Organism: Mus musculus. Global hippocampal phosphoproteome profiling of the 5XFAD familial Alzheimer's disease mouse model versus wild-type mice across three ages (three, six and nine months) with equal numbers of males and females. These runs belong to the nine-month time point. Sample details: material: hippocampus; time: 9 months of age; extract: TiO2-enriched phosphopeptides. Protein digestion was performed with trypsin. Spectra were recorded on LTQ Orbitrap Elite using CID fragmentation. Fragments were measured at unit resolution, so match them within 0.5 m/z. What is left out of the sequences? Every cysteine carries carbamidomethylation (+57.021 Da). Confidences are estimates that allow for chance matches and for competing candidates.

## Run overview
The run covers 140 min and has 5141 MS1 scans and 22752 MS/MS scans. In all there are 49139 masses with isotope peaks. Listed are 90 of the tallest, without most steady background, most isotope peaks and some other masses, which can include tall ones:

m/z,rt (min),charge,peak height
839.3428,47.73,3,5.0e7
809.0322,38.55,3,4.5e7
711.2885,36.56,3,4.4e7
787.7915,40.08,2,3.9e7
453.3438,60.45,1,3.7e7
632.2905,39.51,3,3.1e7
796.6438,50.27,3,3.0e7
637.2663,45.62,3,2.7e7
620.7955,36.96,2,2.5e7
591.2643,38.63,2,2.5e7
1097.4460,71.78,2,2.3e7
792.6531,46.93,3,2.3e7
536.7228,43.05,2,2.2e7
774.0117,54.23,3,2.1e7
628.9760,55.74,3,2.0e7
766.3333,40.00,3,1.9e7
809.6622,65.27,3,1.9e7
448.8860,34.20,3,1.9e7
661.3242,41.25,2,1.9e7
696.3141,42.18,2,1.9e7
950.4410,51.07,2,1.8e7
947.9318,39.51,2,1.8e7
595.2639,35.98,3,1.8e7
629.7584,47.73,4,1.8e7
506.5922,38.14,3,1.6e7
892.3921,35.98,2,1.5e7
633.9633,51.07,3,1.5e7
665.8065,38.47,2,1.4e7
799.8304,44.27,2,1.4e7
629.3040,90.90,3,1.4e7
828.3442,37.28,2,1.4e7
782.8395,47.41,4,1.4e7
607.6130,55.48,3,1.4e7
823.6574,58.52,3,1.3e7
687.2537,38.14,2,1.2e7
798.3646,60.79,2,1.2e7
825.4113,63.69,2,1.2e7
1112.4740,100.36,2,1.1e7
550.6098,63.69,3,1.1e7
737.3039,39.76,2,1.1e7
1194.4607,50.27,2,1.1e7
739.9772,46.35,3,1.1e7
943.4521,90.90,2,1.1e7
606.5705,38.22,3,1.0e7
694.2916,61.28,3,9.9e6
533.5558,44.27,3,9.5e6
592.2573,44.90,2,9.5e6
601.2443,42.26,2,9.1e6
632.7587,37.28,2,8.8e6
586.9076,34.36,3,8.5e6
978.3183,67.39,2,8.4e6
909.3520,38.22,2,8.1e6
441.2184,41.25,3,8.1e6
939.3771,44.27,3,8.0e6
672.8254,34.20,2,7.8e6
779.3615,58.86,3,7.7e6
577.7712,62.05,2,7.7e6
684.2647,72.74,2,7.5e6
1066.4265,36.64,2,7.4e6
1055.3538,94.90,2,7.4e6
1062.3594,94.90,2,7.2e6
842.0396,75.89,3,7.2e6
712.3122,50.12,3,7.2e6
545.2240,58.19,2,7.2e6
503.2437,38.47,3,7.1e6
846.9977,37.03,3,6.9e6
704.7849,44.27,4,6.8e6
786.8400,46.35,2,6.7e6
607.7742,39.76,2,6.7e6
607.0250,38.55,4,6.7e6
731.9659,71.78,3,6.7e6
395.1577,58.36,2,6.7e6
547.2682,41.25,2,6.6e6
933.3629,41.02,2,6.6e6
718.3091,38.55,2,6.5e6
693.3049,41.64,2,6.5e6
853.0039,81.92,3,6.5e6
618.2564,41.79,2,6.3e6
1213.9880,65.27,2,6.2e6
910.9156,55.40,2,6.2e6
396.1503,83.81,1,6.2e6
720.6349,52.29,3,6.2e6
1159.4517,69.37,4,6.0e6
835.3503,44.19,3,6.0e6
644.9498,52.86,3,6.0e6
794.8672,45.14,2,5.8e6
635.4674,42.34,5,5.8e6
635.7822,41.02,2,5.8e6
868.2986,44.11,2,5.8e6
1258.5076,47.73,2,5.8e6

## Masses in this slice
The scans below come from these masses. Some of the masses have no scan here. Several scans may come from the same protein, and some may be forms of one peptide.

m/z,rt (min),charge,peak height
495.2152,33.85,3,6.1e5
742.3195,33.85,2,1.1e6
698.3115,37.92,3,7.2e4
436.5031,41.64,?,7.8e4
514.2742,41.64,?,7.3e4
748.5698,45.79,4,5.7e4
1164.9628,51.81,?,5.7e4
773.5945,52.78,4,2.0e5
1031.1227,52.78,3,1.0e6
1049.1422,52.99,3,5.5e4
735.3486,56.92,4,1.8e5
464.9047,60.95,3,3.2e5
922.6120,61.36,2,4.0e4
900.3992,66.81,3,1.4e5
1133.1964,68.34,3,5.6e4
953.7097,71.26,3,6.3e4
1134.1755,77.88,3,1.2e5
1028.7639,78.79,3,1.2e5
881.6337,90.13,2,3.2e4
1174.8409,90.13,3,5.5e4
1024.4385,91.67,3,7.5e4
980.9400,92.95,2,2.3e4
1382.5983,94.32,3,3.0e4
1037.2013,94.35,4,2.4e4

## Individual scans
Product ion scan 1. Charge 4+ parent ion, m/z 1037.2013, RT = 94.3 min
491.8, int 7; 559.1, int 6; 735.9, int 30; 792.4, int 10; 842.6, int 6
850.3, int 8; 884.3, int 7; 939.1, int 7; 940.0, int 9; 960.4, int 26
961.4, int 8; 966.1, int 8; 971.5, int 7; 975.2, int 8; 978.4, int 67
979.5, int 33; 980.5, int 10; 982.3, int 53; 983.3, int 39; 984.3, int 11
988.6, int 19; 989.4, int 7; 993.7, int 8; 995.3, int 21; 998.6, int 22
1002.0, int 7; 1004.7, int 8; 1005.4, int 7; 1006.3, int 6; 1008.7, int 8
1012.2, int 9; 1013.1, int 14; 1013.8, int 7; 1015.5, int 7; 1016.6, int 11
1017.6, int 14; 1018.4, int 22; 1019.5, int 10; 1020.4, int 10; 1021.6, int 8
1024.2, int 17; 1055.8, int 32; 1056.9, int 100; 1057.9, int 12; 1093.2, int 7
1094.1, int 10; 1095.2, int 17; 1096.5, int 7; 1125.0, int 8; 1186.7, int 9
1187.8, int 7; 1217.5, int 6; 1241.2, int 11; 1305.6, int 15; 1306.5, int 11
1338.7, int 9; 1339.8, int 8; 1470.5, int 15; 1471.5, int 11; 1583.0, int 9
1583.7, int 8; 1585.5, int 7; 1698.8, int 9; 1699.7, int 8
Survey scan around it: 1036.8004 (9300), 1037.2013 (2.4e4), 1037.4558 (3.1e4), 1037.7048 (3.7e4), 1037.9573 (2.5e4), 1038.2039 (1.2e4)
Ion assignments: 982.3 y8 | 491.8 y8(2+) | 1095.2 y9 | 1470.5 y12 | 735.9 y12(2+) | 1583.7 y13 | 792.4 y13(2+) | 1305.6 y22(2+) | 978.4 b9 | 1217.5 b22(2+) | 1338.7 b24(2+) | 1583.0 b28(2+) | 884.3 y8-H3PO4 | 1585.5 y28-H3PO4(2+) | 960.4 b9-H2O | 1013.1 parent-H3PO4(4+) | 961.4 b9-H2O iso1 | 979.5 b9 iso1 | 983.3 y8 iso1 | 1471.5 y12 iso1
Suggested sequence: SESGEEM(ox)LVPFQDAPVEVEENTELPDYLPEDES(ph)PTK - 80% / SESGEEM(ox)LVPFQDAPVEVEENTELPDYLPEDESPT(ph)K - 10%
The doubt is over which residue is modified.
Source protein: Armadillo repeat-containing protein 1 (Armc1, Q9D7A8)

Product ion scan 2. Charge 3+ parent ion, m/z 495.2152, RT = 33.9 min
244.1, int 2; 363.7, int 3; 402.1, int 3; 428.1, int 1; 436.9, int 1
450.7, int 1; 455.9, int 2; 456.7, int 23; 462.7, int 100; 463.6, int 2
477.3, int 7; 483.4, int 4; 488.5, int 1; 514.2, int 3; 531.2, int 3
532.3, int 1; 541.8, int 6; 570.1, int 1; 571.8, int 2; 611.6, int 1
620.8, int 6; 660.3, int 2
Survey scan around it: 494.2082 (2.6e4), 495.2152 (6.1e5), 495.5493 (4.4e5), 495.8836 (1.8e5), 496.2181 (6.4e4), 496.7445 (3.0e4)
Ion assignments: 244.1 y2 | 402.1 y4 | 531.2 y5 | 541.8 b10(2+) | 363.7 b8-H3PO4(2+) | 462.7 parent-H3PO4(3+) | 532.3 y5 iso1
Suggested sequence: KAEGAGT(ph)EEEGTPK - 90%
Source protein: Brain acid soluble protein 1 (Basp1, Q91XV3)

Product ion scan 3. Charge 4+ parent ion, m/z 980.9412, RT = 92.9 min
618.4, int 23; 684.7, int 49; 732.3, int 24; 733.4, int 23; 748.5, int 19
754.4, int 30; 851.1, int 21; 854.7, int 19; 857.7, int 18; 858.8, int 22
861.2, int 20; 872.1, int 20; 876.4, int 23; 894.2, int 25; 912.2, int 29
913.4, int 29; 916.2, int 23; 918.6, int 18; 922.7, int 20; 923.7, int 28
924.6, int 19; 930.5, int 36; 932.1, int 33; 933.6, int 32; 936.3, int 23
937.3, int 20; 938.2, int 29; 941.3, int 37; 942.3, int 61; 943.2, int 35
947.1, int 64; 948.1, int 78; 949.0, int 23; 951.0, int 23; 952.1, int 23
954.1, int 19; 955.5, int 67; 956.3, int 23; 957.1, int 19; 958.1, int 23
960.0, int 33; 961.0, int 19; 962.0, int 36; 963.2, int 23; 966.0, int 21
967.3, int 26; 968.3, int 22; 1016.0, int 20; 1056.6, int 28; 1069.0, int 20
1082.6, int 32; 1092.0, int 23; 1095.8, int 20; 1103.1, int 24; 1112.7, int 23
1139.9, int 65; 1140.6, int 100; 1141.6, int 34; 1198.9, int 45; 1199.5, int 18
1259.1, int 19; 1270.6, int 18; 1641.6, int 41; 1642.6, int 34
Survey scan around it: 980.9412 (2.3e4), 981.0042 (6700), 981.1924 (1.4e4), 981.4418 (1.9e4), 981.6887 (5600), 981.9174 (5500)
Ion assignments: 732.3 y6 | 1112.7 y10 | 1270.6 y12 | 684.7 y13(2+) | 854.7 y16(2+) | 938.2 y17(2+) | 1092.0 y20(2+) | 1139.9 y21(2+) | 618.4 b5 | 1641.6 b13 | 1642.6 b13 iso1
Suggested sequence: TFQQIQEEEDDDYPGSYS(ph)PQDPSAGPLLTEELIK selected as M+1 - 60% / TFQQIQEEEDDDYPGSY(ph)SPQDPSAGPLLTEELIK selected as M+1 - 15% / TFQQIQEEEDDDYPGS(ph)YSPQDPSAGPLLTEELIK selected as M+1 - 10%
The doubt is over which residue is modified.
Source protein: Regulation of nuclear pre-mRNA domain-containing protein 1B (Rprd1b, Q9CSU0)

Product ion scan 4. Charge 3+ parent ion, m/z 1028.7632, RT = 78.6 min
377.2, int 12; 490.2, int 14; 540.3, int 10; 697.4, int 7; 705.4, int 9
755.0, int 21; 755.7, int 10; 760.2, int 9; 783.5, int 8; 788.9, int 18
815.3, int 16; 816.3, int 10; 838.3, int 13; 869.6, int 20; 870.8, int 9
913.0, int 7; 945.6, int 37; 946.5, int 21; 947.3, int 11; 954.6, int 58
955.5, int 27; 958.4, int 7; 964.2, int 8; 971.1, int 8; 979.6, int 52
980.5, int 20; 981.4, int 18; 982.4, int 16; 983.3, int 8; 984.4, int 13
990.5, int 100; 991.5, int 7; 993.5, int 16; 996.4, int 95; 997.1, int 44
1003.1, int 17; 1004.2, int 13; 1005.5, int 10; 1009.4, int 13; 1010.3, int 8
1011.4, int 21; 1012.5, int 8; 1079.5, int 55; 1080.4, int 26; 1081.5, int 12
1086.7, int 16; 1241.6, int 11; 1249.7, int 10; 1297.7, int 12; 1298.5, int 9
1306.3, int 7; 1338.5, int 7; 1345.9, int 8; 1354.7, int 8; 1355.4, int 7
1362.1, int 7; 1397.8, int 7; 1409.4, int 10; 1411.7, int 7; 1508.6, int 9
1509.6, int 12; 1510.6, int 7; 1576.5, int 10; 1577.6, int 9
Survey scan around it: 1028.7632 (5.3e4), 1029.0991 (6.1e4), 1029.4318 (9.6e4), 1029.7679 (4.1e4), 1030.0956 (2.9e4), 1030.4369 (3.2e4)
Ion assignments: 377.2 y3 | 490.2 y4 | 815.3 y7 | 982.4 y8 | 1079.5 y9 | 540.3 y9(2+) | 760.2 y13(2+) | 1576.5 y14 | 788.9 y14(2+) | 838.3 y15(2+) | 990.5 y28(3+) | 993.5 b10 | 1338.5 b13 | 1409.4 b14 | 705.4 b14(2+) | 1508.6 b15 | 755.0 b15(2+) | 783.5 b16(2+) | 869.6 b18(2+) | 913.0 b19(2+) | 1241.6 b24(2+) | 1354.7 b26(2+) | 1362.1 y26-H2O(2+) | 954.6 b20-H3PO4(2+) | 1086.7 b22-H3PO4(2+) | 1003.1 y18(2+) or b21-H3PO4(2+) | 996.4 parent-H3PO4(3+) | 816.3 y7 iso1 | 983.3 y8 iso1 | 1577.6 y14 iso1
Suggested sequence: DMPHPLAGSSSEEAVGGDST(ph)PS(ph)PDLLMAR - 60% / DMPHPLAGSSSEEAVGGDS(ph)TPS(ph)PDLLMAR - 40%
The doubt is over which residue is modified.
Source protein: Sorting nexin-30 (Snx30, Q8CE50)

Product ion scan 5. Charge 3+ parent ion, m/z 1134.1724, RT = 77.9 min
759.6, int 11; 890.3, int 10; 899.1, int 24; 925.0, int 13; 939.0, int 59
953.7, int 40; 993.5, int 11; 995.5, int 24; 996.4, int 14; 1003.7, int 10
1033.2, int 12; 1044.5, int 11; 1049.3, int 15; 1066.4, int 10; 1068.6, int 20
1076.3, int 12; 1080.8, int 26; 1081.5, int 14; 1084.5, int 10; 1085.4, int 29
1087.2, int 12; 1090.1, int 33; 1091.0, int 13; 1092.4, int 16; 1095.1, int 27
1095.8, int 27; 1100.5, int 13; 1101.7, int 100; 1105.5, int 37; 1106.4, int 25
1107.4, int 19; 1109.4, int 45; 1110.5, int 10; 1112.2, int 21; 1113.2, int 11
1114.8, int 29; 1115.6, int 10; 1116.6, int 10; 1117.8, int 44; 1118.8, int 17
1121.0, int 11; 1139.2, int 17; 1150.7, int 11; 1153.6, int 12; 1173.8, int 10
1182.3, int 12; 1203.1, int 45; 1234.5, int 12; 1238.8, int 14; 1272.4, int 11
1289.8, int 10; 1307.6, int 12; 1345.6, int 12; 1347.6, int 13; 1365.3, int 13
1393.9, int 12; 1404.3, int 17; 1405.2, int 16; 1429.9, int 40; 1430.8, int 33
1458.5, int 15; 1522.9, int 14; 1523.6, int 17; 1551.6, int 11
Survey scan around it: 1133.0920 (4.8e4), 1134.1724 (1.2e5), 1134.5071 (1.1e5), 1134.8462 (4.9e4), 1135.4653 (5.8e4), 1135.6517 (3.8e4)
Ion assignments: 1551.6 y13 | 939.0 y16(2+) | 1003.7 y17(2+) | 1139.2 y20(2+) | 1203.1 y21(2+) | 1365.3 y24(2+) | 1522.9 y27(2+) | 995.5 b9 | 1307.6 b12 | 1523.6 b14 | 925.0 b17(2+) | 1105.5 b10-H2O | 1117.8 b21-H3PO4(2+) | 1182.3 b22-H3PO4(2+) | 1090.1 y20-H3PO4(2+) or y19(2+) | 1101.7 parent-H3PO4(3+) | 996.4 b9 iso1 | 1106.4 b10-H2O iso1
Suggested sequence: ELLEEGPQVQPSSEPEVS(ph)STQEDLFDQSSK selected as M+1 - 30% / ELLEEGPQVQPSSEPEVSS(ph)TQEDLFDQSSK selected as M+1 - 20% / ELLEEGPQVQPSSEPEVSSTQEDLFDQS(ph)SK selected as M+1 - 10% / ELLEEGPQVQPSSEPEVSST(ph)QEDLFDQSSK selected as M+1 - 10%
The doubt is over which residue is modified.
Source protein: TP53-binding protein 1 (Tp53bp1, P70399), if the peptide is right

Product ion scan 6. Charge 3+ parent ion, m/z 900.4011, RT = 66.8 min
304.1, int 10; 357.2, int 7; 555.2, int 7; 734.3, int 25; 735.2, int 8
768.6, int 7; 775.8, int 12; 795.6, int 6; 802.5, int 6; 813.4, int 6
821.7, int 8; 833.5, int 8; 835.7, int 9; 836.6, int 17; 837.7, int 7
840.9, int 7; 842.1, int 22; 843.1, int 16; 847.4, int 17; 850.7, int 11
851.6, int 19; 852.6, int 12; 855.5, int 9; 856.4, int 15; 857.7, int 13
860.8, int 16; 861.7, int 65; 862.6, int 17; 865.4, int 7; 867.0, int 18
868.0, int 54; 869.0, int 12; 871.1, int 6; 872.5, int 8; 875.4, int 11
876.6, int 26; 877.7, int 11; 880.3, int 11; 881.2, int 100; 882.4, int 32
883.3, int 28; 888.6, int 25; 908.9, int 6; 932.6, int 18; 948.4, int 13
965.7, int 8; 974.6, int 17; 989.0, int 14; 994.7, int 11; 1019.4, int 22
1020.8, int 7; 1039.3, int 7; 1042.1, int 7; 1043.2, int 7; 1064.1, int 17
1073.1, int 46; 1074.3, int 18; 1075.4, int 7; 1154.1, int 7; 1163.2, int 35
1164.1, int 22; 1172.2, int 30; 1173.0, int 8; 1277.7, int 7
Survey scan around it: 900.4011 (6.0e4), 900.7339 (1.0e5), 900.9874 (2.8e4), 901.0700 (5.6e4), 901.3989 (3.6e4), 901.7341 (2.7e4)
Ion assignments: 734.3 y6 | 847.4 y7 | 948.4 y8 | 932.6 y16(2+) | 989.0 y17(2+) | 1073.1 y19(2+) | 1172.2 y21(2+) | 357.2 b3 | 555.2 b5 | 836.6 b8 | 876.6 b16(2+) | 1064.1 y19-H2O(2+) | 974.6 b18-H2O(2+) | 1163.2 y10 or y21-H2O(2+) | 735.2 y6 iso1 | 837.7 b8 iso1
Suggested sequence: ENIPTPALES(ph)TESSNTTIEDEDVK - 45% / ENIPTPALESTES(ph)SNTTIEDEDVK - 15% / ENIPTPALEST(ph)ESSNTTIEDEDVK - 15% / ENIPTPALESTESS(ph)NTTIEDEDVK - 10%
The doubt is over which residue is modified.
Source protein: Calcium/calmodulin-dependent protein kinase II, delta (Camk2d, F6RWZ9)

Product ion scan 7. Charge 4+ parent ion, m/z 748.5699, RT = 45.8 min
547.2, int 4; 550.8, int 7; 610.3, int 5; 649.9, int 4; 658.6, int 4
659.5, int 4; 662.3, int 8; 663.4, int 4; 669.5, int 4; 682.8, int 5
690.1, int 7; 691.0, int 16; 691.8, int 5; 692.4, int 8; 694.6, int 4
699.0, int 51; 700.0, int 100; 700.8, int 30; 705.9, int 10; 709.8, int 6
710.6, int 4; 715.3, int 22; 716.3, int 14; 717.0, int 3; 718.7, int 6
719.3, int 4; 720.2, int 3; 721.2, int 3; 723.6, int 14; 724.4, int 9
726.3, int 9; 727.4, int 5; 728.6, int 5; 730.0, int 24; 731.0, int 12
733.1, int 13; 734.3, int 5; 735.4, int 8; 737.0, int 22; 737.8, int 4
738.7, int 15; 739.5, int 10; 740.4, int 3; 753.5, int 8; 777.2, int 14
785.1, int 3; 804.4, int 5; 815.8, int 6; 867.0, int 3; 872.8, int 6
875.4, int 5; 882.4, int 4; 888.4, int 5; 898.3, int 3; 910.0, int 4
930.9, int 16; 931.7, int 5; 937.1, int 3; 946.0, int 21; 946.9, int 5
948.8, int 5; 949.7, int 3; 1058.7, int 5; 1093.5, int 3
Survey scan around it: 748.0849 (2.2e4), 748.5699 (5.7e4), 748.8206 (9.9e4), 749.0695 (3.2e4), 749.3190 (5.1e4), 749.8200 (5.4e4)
Ion assignments: 547.2 y5 | 662.3 y6 | 804.4 y8 | 875.4 y9 | 699.0 y13(2+) | 730.0 b20(3+) | 777.2 b22(3+) | 715.3 y7-H2O | 726.3 b8-H2O | 733.1 b14(2+) or y7 | 946.0 b17(2+) or y18-H3PO4(2+) | 663.4 y6 iso1
Suggested sequence: KAEGAGTEEEGT(ph)PKES(ph)EPQAAADATEVK selected as M+1 - 45% / KAEGAGT(ph)EEEGT(ph)PKESEPQAAADATEVK selected as M+1 - 30% / KAEGAGT(ph)EEEGTPKES(ph)EPQAAADATEVK selected as M+1 - 10%
The doubt is over which residue is modified.
Source protein: Brain acid soluble protein 1 (Basp1, Q91XV3)

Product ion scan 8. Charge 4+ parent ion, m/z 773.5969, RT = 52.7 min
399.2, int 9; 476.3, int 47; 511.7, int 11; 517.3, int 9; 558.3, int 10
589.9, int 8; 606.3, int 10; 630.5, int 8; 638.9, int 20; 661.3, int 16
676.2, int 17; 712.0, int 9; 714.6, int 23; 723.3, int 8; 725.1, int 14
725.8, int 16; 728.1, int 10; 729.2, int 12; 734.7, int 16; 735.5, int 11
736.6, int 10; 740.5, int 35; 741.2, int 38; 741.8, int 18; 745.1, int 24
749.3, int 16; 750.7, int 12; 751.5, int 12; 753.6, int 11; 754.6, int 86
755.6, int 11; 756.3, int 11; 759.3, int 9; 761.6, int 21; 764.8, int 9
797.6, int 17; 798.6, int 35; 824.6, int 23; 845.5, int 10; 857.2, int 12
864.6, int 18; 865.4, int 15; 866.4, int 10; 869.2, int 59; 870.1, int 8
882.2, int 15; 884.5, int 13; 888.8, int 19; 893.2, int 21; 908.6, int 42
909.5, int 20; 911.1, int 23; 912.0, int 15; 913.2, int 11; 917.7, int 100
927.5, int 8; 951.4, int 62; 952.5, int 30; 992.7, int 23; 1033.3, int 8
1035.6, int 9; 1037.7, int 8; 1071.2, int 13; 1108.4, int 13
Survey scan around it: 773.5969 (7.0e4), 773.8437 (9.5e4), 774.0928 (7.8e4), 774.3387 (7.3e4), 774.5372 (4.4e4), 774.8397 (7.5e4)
Ion assignments: 558.3 y6 | 797.6 y9 | 476.3 y11(2+) | 824.6 y18(2+) | 908.6 y20(2+) | 992.7 y22(2+) | 754.6 b7 | 1035.6 b20(2+) | 749.3 parent-H3PO4(4+) | 755.6 b7 iso1
Suggested sequence: S(ph)EGAAEEQPEPAPAPEQEAAAPGPAAGGEAPK - 90%
Source protein: Brain acid soluble protein 1 (Basp1, Q91XV3)

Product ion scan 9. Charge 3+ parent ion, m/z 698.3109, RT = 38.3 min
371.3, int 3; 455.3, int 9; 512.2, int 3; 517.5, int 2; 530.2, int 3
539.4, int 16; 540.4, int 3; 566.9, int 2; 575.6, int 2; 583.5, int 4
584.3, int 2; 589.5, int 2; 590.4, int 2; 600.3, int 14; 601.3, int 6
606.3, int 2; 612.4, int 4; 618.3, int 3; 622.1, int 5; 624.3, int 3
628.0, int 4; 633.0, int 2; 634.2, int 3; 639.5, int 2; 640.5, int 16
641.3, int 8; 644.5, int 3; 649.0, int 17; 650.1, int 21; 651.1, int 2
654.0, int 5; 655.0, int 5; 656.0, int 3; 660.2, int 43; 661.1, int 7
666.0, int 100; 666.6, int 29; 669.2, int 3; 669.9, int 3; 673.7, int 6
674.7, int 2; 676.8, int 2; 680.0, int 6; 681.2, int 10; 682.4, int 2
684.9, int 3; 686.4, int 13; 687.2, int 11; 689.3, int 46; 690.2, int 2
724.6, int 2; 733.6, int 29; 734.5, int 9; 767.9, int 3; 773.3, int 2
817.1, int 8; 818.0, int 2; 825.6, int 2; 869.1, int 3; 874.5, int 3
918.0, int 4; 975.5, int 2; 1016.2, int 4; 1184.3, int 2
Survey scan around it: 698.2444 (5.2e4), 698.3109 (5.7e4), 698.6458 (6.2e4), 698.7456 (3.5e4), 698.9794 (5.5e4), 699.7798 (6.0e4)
Ion assignments: 455.3 y8(2+) | 684.9 y13(2+) | 733.6 y14(2+) | 817.1 y15(2+) | 874.5 y16(2+) | 918.0 y17(2+) | 1016.2 b10 | 1184.3 b12 | 640.5 b19(3+) | 825.6 y16-H3PO4(2+) | 869.1 y17-H3PO4(2+) | 600.3 a6 | 539.4 y10(2+) or y4-H2O | 666.0 parent-H3PO4(3+)
Suggested sequence: GSNSDS(ph)PPGHPAPAPSPERR - 99%
Source protein: Ankyrin repeat domain-containing protein 63 (Ankrd63, A2ARS0)

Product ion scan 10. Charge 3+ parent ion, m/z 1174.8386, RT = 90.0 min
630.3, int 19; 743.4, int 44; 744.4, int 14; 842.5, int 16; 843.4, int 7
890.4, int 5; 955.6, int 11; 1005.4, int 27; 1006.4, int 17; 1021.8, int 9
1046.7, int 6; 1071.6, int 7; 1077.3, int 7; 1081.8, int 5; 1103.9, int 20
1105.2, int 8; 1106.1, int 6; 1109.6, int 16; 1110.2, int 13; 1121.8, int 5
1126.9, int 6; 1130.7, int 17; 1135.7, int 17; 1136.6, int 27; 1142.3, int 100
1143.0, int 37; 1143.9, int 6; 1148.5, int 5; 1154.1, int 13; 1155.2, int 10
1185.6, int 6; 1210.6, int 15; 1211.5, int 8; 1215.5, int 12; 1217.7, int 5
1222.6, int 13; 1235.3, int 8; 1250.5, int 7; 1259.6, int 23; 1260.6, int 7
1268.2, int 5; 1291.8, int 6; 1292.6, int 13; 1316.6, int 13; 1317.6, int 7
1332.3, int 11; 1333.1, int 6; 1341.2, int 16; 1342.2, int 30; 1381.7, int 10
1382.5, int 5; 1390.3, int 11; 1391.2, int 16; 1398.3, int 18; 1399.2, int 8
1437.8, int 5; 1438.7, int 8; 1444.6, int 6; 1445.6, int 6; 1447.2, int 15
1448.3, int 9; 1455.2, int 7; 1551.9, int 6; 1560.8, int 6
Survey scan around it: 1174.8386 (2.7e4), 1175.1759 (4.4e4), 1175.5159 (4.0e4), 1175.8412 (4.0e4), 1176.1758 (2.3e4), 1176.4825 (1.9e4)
Ion assignments: 630.3 y5 | 743.4 y6 | 842.5 y7 | 955.6 y8 | 1185.6 y10 | 1103.9 y18(2+) | 1259.6 y21(2+) | 1005.4 b9 | 1215.5 b11 | 1316.6 b12 | 1444.6 b13 | 1021.8 b18(2+) | 1341.2 b23(2+) | 1447.2 b25(2+) | 1560.8 b27(2+) | 1210.6 y21-H3PO4(2+) | 1250.5 y21-H2O(2+) | 1268.2 y22-H3PO4(2+) | 1235.3 b22-H3PO4(2+) | 1291.8 b23-H3PO4(2+) | 1381.7 b24-H2O(2+) | 1455.2 b26-H3PO4(2+) | 1398.3 b25-H3PO4(2+) or y23(2+) | 1142.3 parent-H3PO4(3+) | 744.4 y6 iso1 | 843.4 y7 iso1 | 1006.4 b9 iso1 | 1317.6 b12 iso1 | 1445.6 b13 iso1
Suggested sequence: KSPDLGEYDPLTQADS(ph)DES(ph)EDDLVLNLQQK - 95%
Source protein: Protein FAM234B (Fam234b, Q8BYI8)

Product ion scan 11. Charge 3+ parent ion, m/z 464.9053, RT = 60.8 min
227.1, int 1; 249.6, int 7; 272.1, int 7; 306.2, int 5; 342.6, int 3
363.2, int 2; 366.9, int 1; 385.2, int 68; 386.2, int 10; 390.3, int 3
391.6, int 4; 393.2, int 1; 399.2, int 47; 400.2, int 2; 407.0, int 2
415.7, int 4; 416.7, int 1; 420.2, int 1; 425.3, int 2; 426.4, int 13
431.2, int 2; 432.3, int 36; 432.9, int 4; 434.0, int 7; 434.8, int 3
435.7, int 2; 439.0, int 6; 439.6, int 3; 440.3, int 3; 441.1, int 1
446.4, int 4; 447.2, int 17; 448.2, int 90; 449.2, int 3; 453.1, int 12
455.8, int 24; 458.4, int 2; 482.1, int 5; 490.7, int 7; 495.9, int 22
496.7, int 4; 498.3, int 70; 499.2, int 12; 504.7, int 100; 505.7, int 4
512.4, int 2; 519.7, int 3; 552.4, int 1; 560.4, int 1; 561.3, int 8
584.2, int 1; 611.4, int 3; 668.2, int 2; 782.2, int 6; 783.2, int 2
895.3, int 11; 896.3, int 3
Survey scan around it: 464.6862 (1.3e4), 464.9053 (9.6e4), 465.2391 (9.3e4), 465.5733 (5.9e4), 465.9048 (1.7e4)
Ion assignments: 272.1 y2 | 385.2 y3 | 498.3 y4 | 249.6 y4(2+) | 611.4 y5 | 306.2 y5(2+) | 363.2 y6(2+) | 482.1 b4 | 668.2 b6 | 782.2 b7 | 391.6 b7(2+) | 895.3 b8 | 448.2 b8(2+) | 504.7 b9(2+) | 561.3 b10(2+) | 447.2 y8-H2O(2+) | 490.7 y9-H3PO4(2+) | 342.6 b7-H3PO4(2+) | 399.2 b8-H3PO4(2+) | 455.8 b9-H3PO4(2+) | 495.9 b9-H2O(2+) | 512.4 b10-H3PO4(2+) | 432.3 parent-H3PO4(3+) | 386.2 y3 iso1 | 499.2 y4 iso1 | 783.2 b7 iso1 | 896.3 b8 iso1
Suggested sequence: RSAS(ph)ADNLILPR - 80% / RS(ph)ASADNLILPR - 15%
The doubt is over which residue is modified.
Source protein: Cyclin-Y (Ccny, Q8BGU5)

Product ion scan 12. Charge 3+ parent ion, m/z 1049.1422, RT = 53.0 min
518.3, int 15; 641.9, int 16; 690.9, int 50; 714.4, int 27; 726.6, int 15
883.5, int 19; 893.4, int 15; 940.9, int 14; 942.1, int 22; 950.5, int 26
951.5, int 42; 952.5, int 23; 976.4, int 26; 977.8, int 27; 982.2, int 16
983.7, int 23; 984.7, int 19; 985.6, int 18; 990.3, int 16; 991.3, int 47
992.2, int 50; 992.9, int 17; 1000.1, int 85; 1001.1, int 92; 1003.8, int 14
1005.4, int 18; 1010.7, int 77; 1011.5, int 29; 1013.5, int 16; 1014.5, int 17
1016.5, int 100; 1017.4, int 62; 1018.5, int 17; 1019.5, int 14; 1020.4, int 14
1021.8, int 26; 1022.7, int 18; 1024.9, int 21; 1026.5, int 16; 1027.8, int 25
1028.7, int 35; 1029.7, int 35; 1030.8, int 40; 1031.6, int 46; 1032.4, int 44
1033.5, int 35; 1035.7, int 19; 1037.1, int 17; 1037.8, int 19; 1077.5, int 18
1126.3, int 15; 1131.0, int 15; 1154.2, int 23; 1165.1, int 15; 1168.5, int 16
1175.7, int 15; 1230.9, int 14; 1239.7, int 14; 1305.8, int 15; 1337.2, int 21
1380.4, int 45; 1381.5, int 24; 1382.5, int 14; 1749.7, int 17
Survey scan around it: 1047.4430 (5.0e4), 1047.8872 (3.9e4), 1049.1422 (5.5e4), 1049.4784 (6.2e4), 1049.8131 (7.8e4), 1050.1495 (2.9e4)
Ion assignments: 518.3 y4 | 714.4 y6 | 1154.2 y10 | 1380.4 y12 | 690.9 y12(2+) | 950.5 y17(2+) | 1000.1 y18(2+) | 1337.2 y25(2+) | 883.5 b17(2+) | 1027.8 y20-H3PO4(2+) | 1239.7 y24-H3PO4(2+) | 976.4 b9-NH3 | 1126.3 y21(2+) or y22-H3PO4(2+) | 1016.5 parent-H3PO4(3+) | 1381.5 y12 iso1
Suggested sequence: QSEQPVKPVGPVM(ox)DDAAPEDSAS(ph)PVSQQR - 85% / QSEQPVKPVGPVM(ox)DDAAPEDS(ph)ASPVSQQR - 5%
The doubt is over which residue is modified.
Source protein: TP53-binding protein 1 (Tp53bp1, P70399)

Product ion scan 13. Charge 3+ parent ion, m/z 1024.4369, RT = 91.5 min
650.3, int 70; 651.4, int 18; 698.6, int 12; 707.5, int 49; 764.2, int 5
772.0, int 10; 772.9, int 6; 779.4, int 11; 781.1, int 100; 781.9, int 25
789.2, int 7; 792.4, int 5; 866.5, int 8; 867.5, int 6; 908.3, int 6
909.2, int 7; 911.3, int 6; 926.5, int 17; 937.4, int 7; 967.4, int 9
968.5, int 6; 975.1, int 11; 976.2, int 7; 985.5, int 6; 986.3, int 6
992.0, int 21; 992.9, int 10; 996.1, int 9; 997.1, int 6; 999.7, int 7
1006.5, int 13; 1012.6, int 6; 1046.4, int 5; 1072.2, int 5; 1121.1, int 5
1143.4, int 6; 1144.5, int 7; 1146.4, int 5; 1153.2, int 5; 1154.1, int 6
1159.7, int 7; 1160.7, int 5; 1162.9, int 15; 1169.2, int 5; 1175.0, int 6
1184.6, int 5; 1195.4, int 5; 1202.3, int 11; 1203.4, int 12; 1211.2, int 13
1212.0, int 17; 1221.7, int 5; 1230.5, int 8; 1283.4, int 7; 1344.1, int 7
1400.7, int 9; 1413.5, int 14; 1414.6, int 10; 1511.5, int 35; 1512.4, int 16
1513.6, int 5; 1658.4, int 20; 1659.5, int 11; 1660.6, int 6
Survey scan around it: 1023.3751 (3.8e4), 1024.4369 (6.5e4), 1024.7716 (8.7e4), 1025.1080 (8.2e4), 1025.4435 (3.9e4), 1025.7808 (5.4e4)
Ion assignments: 650.3 y6 | 779.4 y7 | 866.5 y8 | 967.4 y9 | 707.5 y13(2+) | 781.1 y14(2+) | 1283.4 b10 | 1511.5 b12 | 1658.4 b13 | 1344.1 b23(2+) | 1400.7 b24(2+) | 772.0 y14-H2O(2+) | 1162.9 b20-H3PO4(2+) | 1202.3 b20-H2O(2+) | 1211.2 b21-H3PO4(2+) or b20(2+) | 1413.5 y13 or b12-H3PO4 | 992.0 parent-H3PO4(3+) | 651.4 y6 iso1 | 968.5 y9 iso1 | 1512.4 b12 iso1 | 1659.5 b13 iso1
Suggested sequence: KTS(ph)FDQDS(ph)DVDIFPSDFTSEPPALPR - 40% / KT(ph)S(ph)FDQDSDVDIFPSDFTSEPPALPR - 25% / KT(ph)SFDQDS(ph)DVDIFPSDFTSEPPALPR - 20%
The doubt is over which residue is modified.
Source protein: DNA topoisomerase 2-beta (Top2b, Q64511)

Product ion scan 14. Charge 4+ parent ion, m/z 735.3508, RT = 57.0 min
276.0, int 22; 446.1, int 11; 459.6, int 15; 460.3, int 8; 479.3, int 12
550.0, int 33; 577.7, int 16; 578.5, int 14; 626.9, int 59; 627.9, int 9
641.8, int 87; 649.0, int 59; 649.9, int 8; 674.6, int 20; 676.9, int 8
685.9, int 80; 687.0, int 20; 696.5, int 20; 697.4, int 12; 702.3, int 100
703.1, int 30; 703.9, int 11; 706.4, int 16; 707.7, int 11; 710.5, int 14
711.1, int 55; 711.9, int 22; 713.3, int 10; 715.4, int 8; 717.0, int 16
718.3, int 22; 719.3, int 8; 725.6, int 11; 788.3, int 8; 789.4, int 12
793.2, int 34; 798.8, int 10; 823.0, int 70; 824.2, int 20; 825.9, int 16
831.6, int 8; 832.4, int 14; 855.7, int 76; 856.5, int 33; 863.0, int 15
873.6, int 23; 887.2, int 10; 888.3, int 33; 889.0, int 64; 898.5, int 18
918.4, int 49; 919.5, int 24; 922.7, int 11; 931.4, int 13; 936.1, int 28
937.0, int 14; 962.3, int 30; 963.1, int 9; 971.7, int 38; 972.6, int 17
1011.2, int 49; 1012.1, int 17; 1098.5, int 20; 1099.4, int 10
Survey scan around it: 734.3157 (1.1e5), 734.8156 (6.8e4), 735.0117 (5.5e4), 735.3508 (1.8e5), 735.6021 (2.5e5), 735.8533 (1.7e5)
Ion assignments: 276.0 y2 | 446.1 y4 | 1011.2 y20(2+) | 479.3 b6 | 718.3 b9 | 789.4 b10 | 918.4 b11 | 707.7 b16(2+) | 863.0 y17(2+) or b20(2+) | 898.5 y18(2+) or b21(2+) | 962.3 y19(2+) or y20-H3PO4(2+) | 711.1 parent-H3PO4(4+) | 719.3 b9 iso1 | 919.5 b11 iso1
Suggested sequence: APAPAAPAAAEPQAEAPAAAASSEQS(ph)VAVKE - 40% / APAPAAPAAAEPQAEAPAAAAS(ph)SEQSVAVKE - 30% / APAPAAPAAAEPQAEAPAAAASS(ph)EQSVAVKE - 20%
The doubt is over which residue is modified.
Source protein: Brain acid soluble protein 1 (Basp1, Q91XV3)

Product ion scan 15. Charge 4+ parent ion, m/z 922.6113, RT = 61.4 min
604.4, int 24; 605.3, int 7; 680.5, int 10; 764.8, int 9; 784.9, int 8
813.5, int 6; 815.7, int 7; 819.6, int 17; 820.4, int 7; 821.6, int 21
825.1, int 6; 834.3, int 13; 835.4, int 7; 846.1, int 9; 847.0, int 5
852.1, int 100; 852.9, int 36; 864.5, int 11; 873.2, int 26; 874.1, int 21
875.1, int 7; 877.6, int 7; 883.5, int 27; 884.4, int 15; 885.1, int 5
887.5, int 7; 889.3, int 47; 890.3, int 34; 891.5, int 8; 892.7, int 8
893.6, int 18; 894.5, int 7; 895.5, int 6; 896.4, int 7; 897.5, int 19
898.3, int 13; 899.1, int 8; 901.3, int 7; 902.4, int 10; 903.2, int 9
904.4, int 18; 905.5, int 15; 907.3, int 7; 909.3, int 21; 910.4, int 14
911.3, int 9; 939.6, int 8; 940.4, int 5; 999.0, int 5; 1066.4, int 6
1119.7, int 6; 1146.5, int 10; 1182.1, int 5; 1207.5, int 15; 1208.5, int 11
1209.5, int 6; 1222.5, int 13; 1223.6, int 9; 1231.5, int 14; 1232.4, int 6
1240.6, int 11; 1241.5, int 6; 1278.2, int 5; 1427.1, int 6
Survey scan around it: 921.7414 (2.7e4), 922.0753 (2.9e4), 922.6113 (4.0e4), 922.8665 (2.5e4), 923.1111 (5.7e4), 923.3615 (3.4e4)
Ion assignments: no assignments
Suggested sequence: unidentified

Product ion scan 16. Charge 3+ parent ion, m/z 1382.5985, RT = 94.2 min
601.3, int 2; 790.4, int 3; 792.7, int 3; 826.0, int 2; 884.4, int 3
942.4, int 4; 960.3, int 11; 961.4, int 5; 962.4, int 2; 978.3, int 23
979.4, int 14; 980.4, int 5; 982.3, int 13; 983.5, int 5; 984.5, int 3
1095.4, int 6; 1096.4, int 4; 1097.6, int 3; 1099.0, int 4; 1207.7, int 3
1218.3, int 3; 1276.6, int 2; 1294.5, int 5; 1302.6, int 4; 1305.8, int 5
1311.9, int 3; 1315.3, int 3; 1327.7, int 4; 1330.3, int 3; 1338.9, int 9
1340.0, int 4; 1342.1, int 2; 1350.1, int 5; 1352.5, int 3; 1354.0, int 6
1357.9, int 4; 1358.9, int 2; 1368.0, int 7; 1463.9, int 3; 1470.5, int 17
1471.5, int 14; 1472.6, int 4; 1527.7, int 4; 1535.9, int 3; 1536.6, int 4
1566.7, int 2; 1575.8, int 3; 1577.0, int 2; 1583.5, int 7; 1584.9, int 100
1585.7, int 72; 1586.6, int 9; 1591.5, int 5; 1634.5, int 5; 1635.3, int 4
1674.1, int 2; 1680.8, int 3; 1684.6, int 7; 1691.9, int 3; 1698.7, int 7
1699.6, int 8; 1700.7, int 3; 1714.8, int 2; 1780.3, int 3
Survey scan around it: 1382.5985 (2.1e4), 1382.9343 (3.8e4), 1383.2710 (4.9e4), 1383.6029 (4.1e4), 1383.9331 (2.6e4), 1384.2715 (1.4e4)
Ion assignments: 982.3 y8 | 1095.4 y9 | 1470.5 y12 | 1583.5 y13 | 1305.8 y22(2+) | 1584.9 y27(2+) | 978.3 b9 | 1536.6 b14 | 1338.9 b24(2+) | 884.4 y8-H3PO4 | 960.3 b9-H2O | 961.4 b9-H2O iso1 | 979.4 b9 iso1 | 983.5 y8 iso1 | 1096.4 y9 iso1 | 1471.5 y12 iso1
Suggested sequence: SESGEEM(ox)LVPFQDAPVEVEENTELPDYLPEDES(ph)PTK - 80% / SESGEEM(ox)LVPFQDAPVEVEENTELPDYLPEDESPT(ph)K - 10%
The doubt is over which residue is modified.
Source protein: Armadillo repeat-containing protein 1 (Armc1, Q9D7A8)

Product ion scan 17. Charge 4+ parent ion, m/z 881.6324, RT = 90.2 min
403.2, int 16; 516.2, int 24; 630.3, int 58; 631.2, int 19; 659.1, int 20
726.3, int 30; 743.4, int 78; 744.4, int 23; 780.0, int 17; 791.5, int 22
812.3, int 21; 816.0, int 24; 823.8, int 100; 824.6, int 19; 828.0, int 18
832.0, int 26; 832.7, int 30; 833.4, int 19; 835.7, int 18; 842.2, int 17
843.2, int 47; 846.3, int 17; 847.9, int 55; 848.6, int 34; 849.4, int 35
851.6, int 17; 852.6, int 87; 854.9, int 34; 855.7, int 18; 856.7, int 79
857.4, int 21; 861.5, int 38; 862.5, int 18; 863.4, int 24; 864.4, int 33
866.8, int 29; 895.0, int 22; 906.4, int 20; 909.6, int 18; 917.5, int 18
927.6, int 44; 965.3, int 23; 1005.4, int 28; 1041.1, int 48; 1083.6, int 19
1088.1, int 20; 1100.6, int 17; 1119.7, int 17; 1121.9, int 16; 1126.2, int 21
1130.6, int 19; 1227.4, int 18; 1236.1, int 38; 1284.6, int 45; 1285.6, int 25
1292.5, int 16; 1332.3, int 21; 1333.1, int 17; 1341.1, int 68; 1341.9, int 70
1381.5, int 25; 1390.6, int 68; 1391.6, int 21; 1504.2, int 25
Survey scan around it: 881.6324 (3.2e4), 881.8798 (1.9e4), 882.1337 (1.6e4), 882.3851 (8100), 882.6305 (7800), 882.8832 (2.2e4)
Ion assignments: 403.2 y3 | 516.2 y4 | 630.3 y5 | 743.4 y6 | 842.2 y7 | 863.4 y14(2+) | 1005.4 b9 | 659.1 b12(2+) | 816.0 b15(2+) | 1227.4 b21(2+) | 1284.6 b22(2+) | 1341.1 b23(2+) | 1390.6 b24(2+) | 1504.2 b26(2+) | 726.3 y6-NH3 | 1341.9 b24-H3PO4(2+) | 1381.5 b24-H2O(2+) | 856.7 parent-H3PO4(4+) | 631.2 y5 iso1 | 744.4 y6 iso1
Suggested sequence: KSPDLGEYDPLTQADS(ph)DES(ph)EDDLVLNLQQK selected as M+1 - 30% / KS(ph)PDLGEYDPLTQADSDES(ph)EDDLVLNLQQK selected as M+1 - 20% / KSPDLGEYDPLT(ph)QADSDES(ph)EDDLVLNLQQK selected as M+1 - 10% / KS(ph)PDLGEYDPLTQADS(ph)DESEDDLVLNLQQK selected as M+1 - 10%
The doubt is over which residue is modified.
Source protein: Protein FAM234B (Fam234b, Q8BYI8), if the peptide is right

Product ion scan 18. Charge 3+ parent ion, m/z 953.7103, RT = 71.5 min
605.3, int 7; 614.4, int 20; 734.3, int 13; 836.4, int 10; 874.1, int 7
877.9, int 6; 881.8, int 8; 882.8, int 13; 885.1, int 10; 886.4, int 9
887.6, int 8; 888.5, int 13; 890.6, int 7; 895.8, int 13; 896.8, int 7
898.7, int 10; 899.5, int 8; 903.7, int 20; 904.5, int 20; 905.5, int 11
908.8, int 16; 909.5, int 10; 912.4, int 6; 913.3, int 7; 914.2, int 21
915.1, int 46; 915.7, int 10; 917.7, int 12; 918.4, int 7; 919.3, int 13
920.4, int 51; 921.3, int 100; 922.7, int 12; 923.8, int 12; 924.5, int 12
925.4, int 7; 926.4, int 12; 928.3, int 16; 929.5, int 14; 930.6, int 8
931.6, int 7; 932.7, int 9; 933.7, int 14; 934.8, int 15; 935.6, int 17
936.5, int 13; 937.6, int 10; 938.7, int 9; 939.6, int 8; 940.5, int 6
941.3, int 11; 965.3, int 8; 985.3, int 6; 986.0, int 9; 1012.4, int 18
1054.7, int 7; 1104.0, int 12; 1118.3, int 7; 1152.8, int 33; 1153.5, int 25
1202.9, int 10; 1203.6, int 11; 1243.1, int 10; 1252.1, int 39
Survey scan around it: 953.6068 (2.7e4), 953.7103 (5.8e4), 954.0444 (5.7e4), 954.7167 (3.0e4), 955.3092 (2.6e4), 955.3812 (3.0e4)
Ion assignments: 605.3 y5 | 734.3 y6 | 1012.4 y16(2+) | 1152.8 y19(2+) | 1203.6 y20(2+) | 1252.1 y21(2+) | 836.4 b8 | 965.3 b9 | 1153.5 b11 | 921.3 parent-H3PO4(3+)
Suggested sequence: ENIPTPALESTES(ph)S(ph)NTT(ph)IEDEDVK - 10% / ENIPTPALESTES(ph)S(ph)NT(ph)TIEDEDVK - 10% / ENIPTPALESTES(ph)SNT(ph)T(ph)IEDEDVK - 5% / ENIPTPALES(ph)TES(ph)SNT(ph)TIEDEDVK - 5%
The doubt is over which residue is modified.
Source protein: Calcium/calmodulin-dependent protein kinase II, delta (Camk2d, F6RWZ9), if the peptide is right

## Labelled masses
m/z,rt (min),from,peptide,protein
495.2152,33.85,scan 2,KAEGAGT(ph)EEEGTPK,Basp1
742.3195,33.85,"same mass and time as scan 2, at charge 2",KAEGAGT(ph)EEEGTPK,Basp1
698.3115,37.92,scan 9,GSNSDS(ph)PPGHPAPAPSPERR,Ankrd63
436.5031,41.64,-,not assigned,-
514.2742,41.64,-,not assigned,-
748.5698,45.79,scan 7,KAEGAGTEEEGT(ph)PKES(ph)EPQAAADATEVK selected as M+1 (site uncertain),Basp1
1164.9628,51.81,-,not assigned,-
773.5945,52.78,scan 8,S(ph)EGAAEEQPEPAPAPEQEAAAPGPAAGGEAPK,Basp1
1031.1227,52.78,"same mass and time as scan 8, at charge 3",S(ph)EGAAEEQPEPAPAPEQEAAAPGPAAGGEAPK,Basp1
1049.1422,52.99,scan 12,QSEQPVKPVGPVM(ox)DDAAPEDSAS(ph)PVSQQR (site uncertain),Tp53bp1
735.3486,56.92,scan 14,APAPAAPAAAEPQAEAPAAAASSEQS(ph)VAVKE (site uncertain),Basp1
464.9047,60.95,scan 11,RSAS(ph)ADNLILPR (site uncertain),Ccny
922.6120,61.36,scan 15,not assigned,-
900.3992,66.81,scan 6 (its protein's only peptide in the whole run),ENIPTPALES(ph)TESSNTTIEDEDVK (site uncertain),Camk2d (rests on one peptide)
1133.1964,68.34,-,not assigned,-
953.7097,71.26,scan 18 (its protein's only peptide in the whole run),ENIPTPALESTES(ph)S(ph)NTT(ph)IEDEDVK (only a guess),"Camk2d, if the peptide is right (rests on one peptide)"
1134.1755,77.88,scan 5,ELLEEGPQVQPSSEPEVS(ph)STQEDLFDQSSK selected as M+1 (only a guess),"Tp53bp1, if the peptide is right"
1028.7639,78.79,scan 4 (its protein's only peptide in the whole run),DMPHPLAGSSSEEAVGGDST(ph)PS(ph)PDLLMAR (site uncertain),Snx30 (rests on one peptide)
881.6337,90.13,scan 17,KSPDLGEYDPLTQADS(ph)DES(ph)EDDLVLNLQQK selected as M+1 (only a guess),"Fam234b, if the peptide is right"
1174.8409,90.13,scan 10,KSPDLGEYDPLTQADS(ph)DES(ph)EDDLVLNLQQK,Fam234b
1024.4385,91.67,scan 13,KTS(ph)FDQDS(ph)DVDIFPSDFTSEPPALPR (site uncertain),Top2b
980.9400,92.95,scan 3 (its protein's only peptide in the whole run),TFQQIQEEEDDDYPGSYS(ph)PQDPSAGPLLTEELIK selected as M+1 (site uncertain),Rprd1b (rests on one peptide)
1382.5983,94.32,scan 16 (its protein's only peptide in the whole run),SESGEEM(ox)LVPFQDAPVEVEENTELPDYLPEDES(ph)PTK (site uncertain),Armc1 (rests on one peptide)
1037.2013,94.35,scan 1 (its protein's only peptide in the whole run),SESGEEM(ox)LVPFQDAPVEVEENTELPDYLPEDES(ph)PTK (site uncertain),Armc1 (rests on one peptide)

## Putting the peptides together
- Scans 2, 7, 8 and 14: 4 peptides of Brain acid soluble protein 1 (Basp1, Q91XV3). These scans cover residues 25-52, 92-123 and 196-226 of its 226 residues.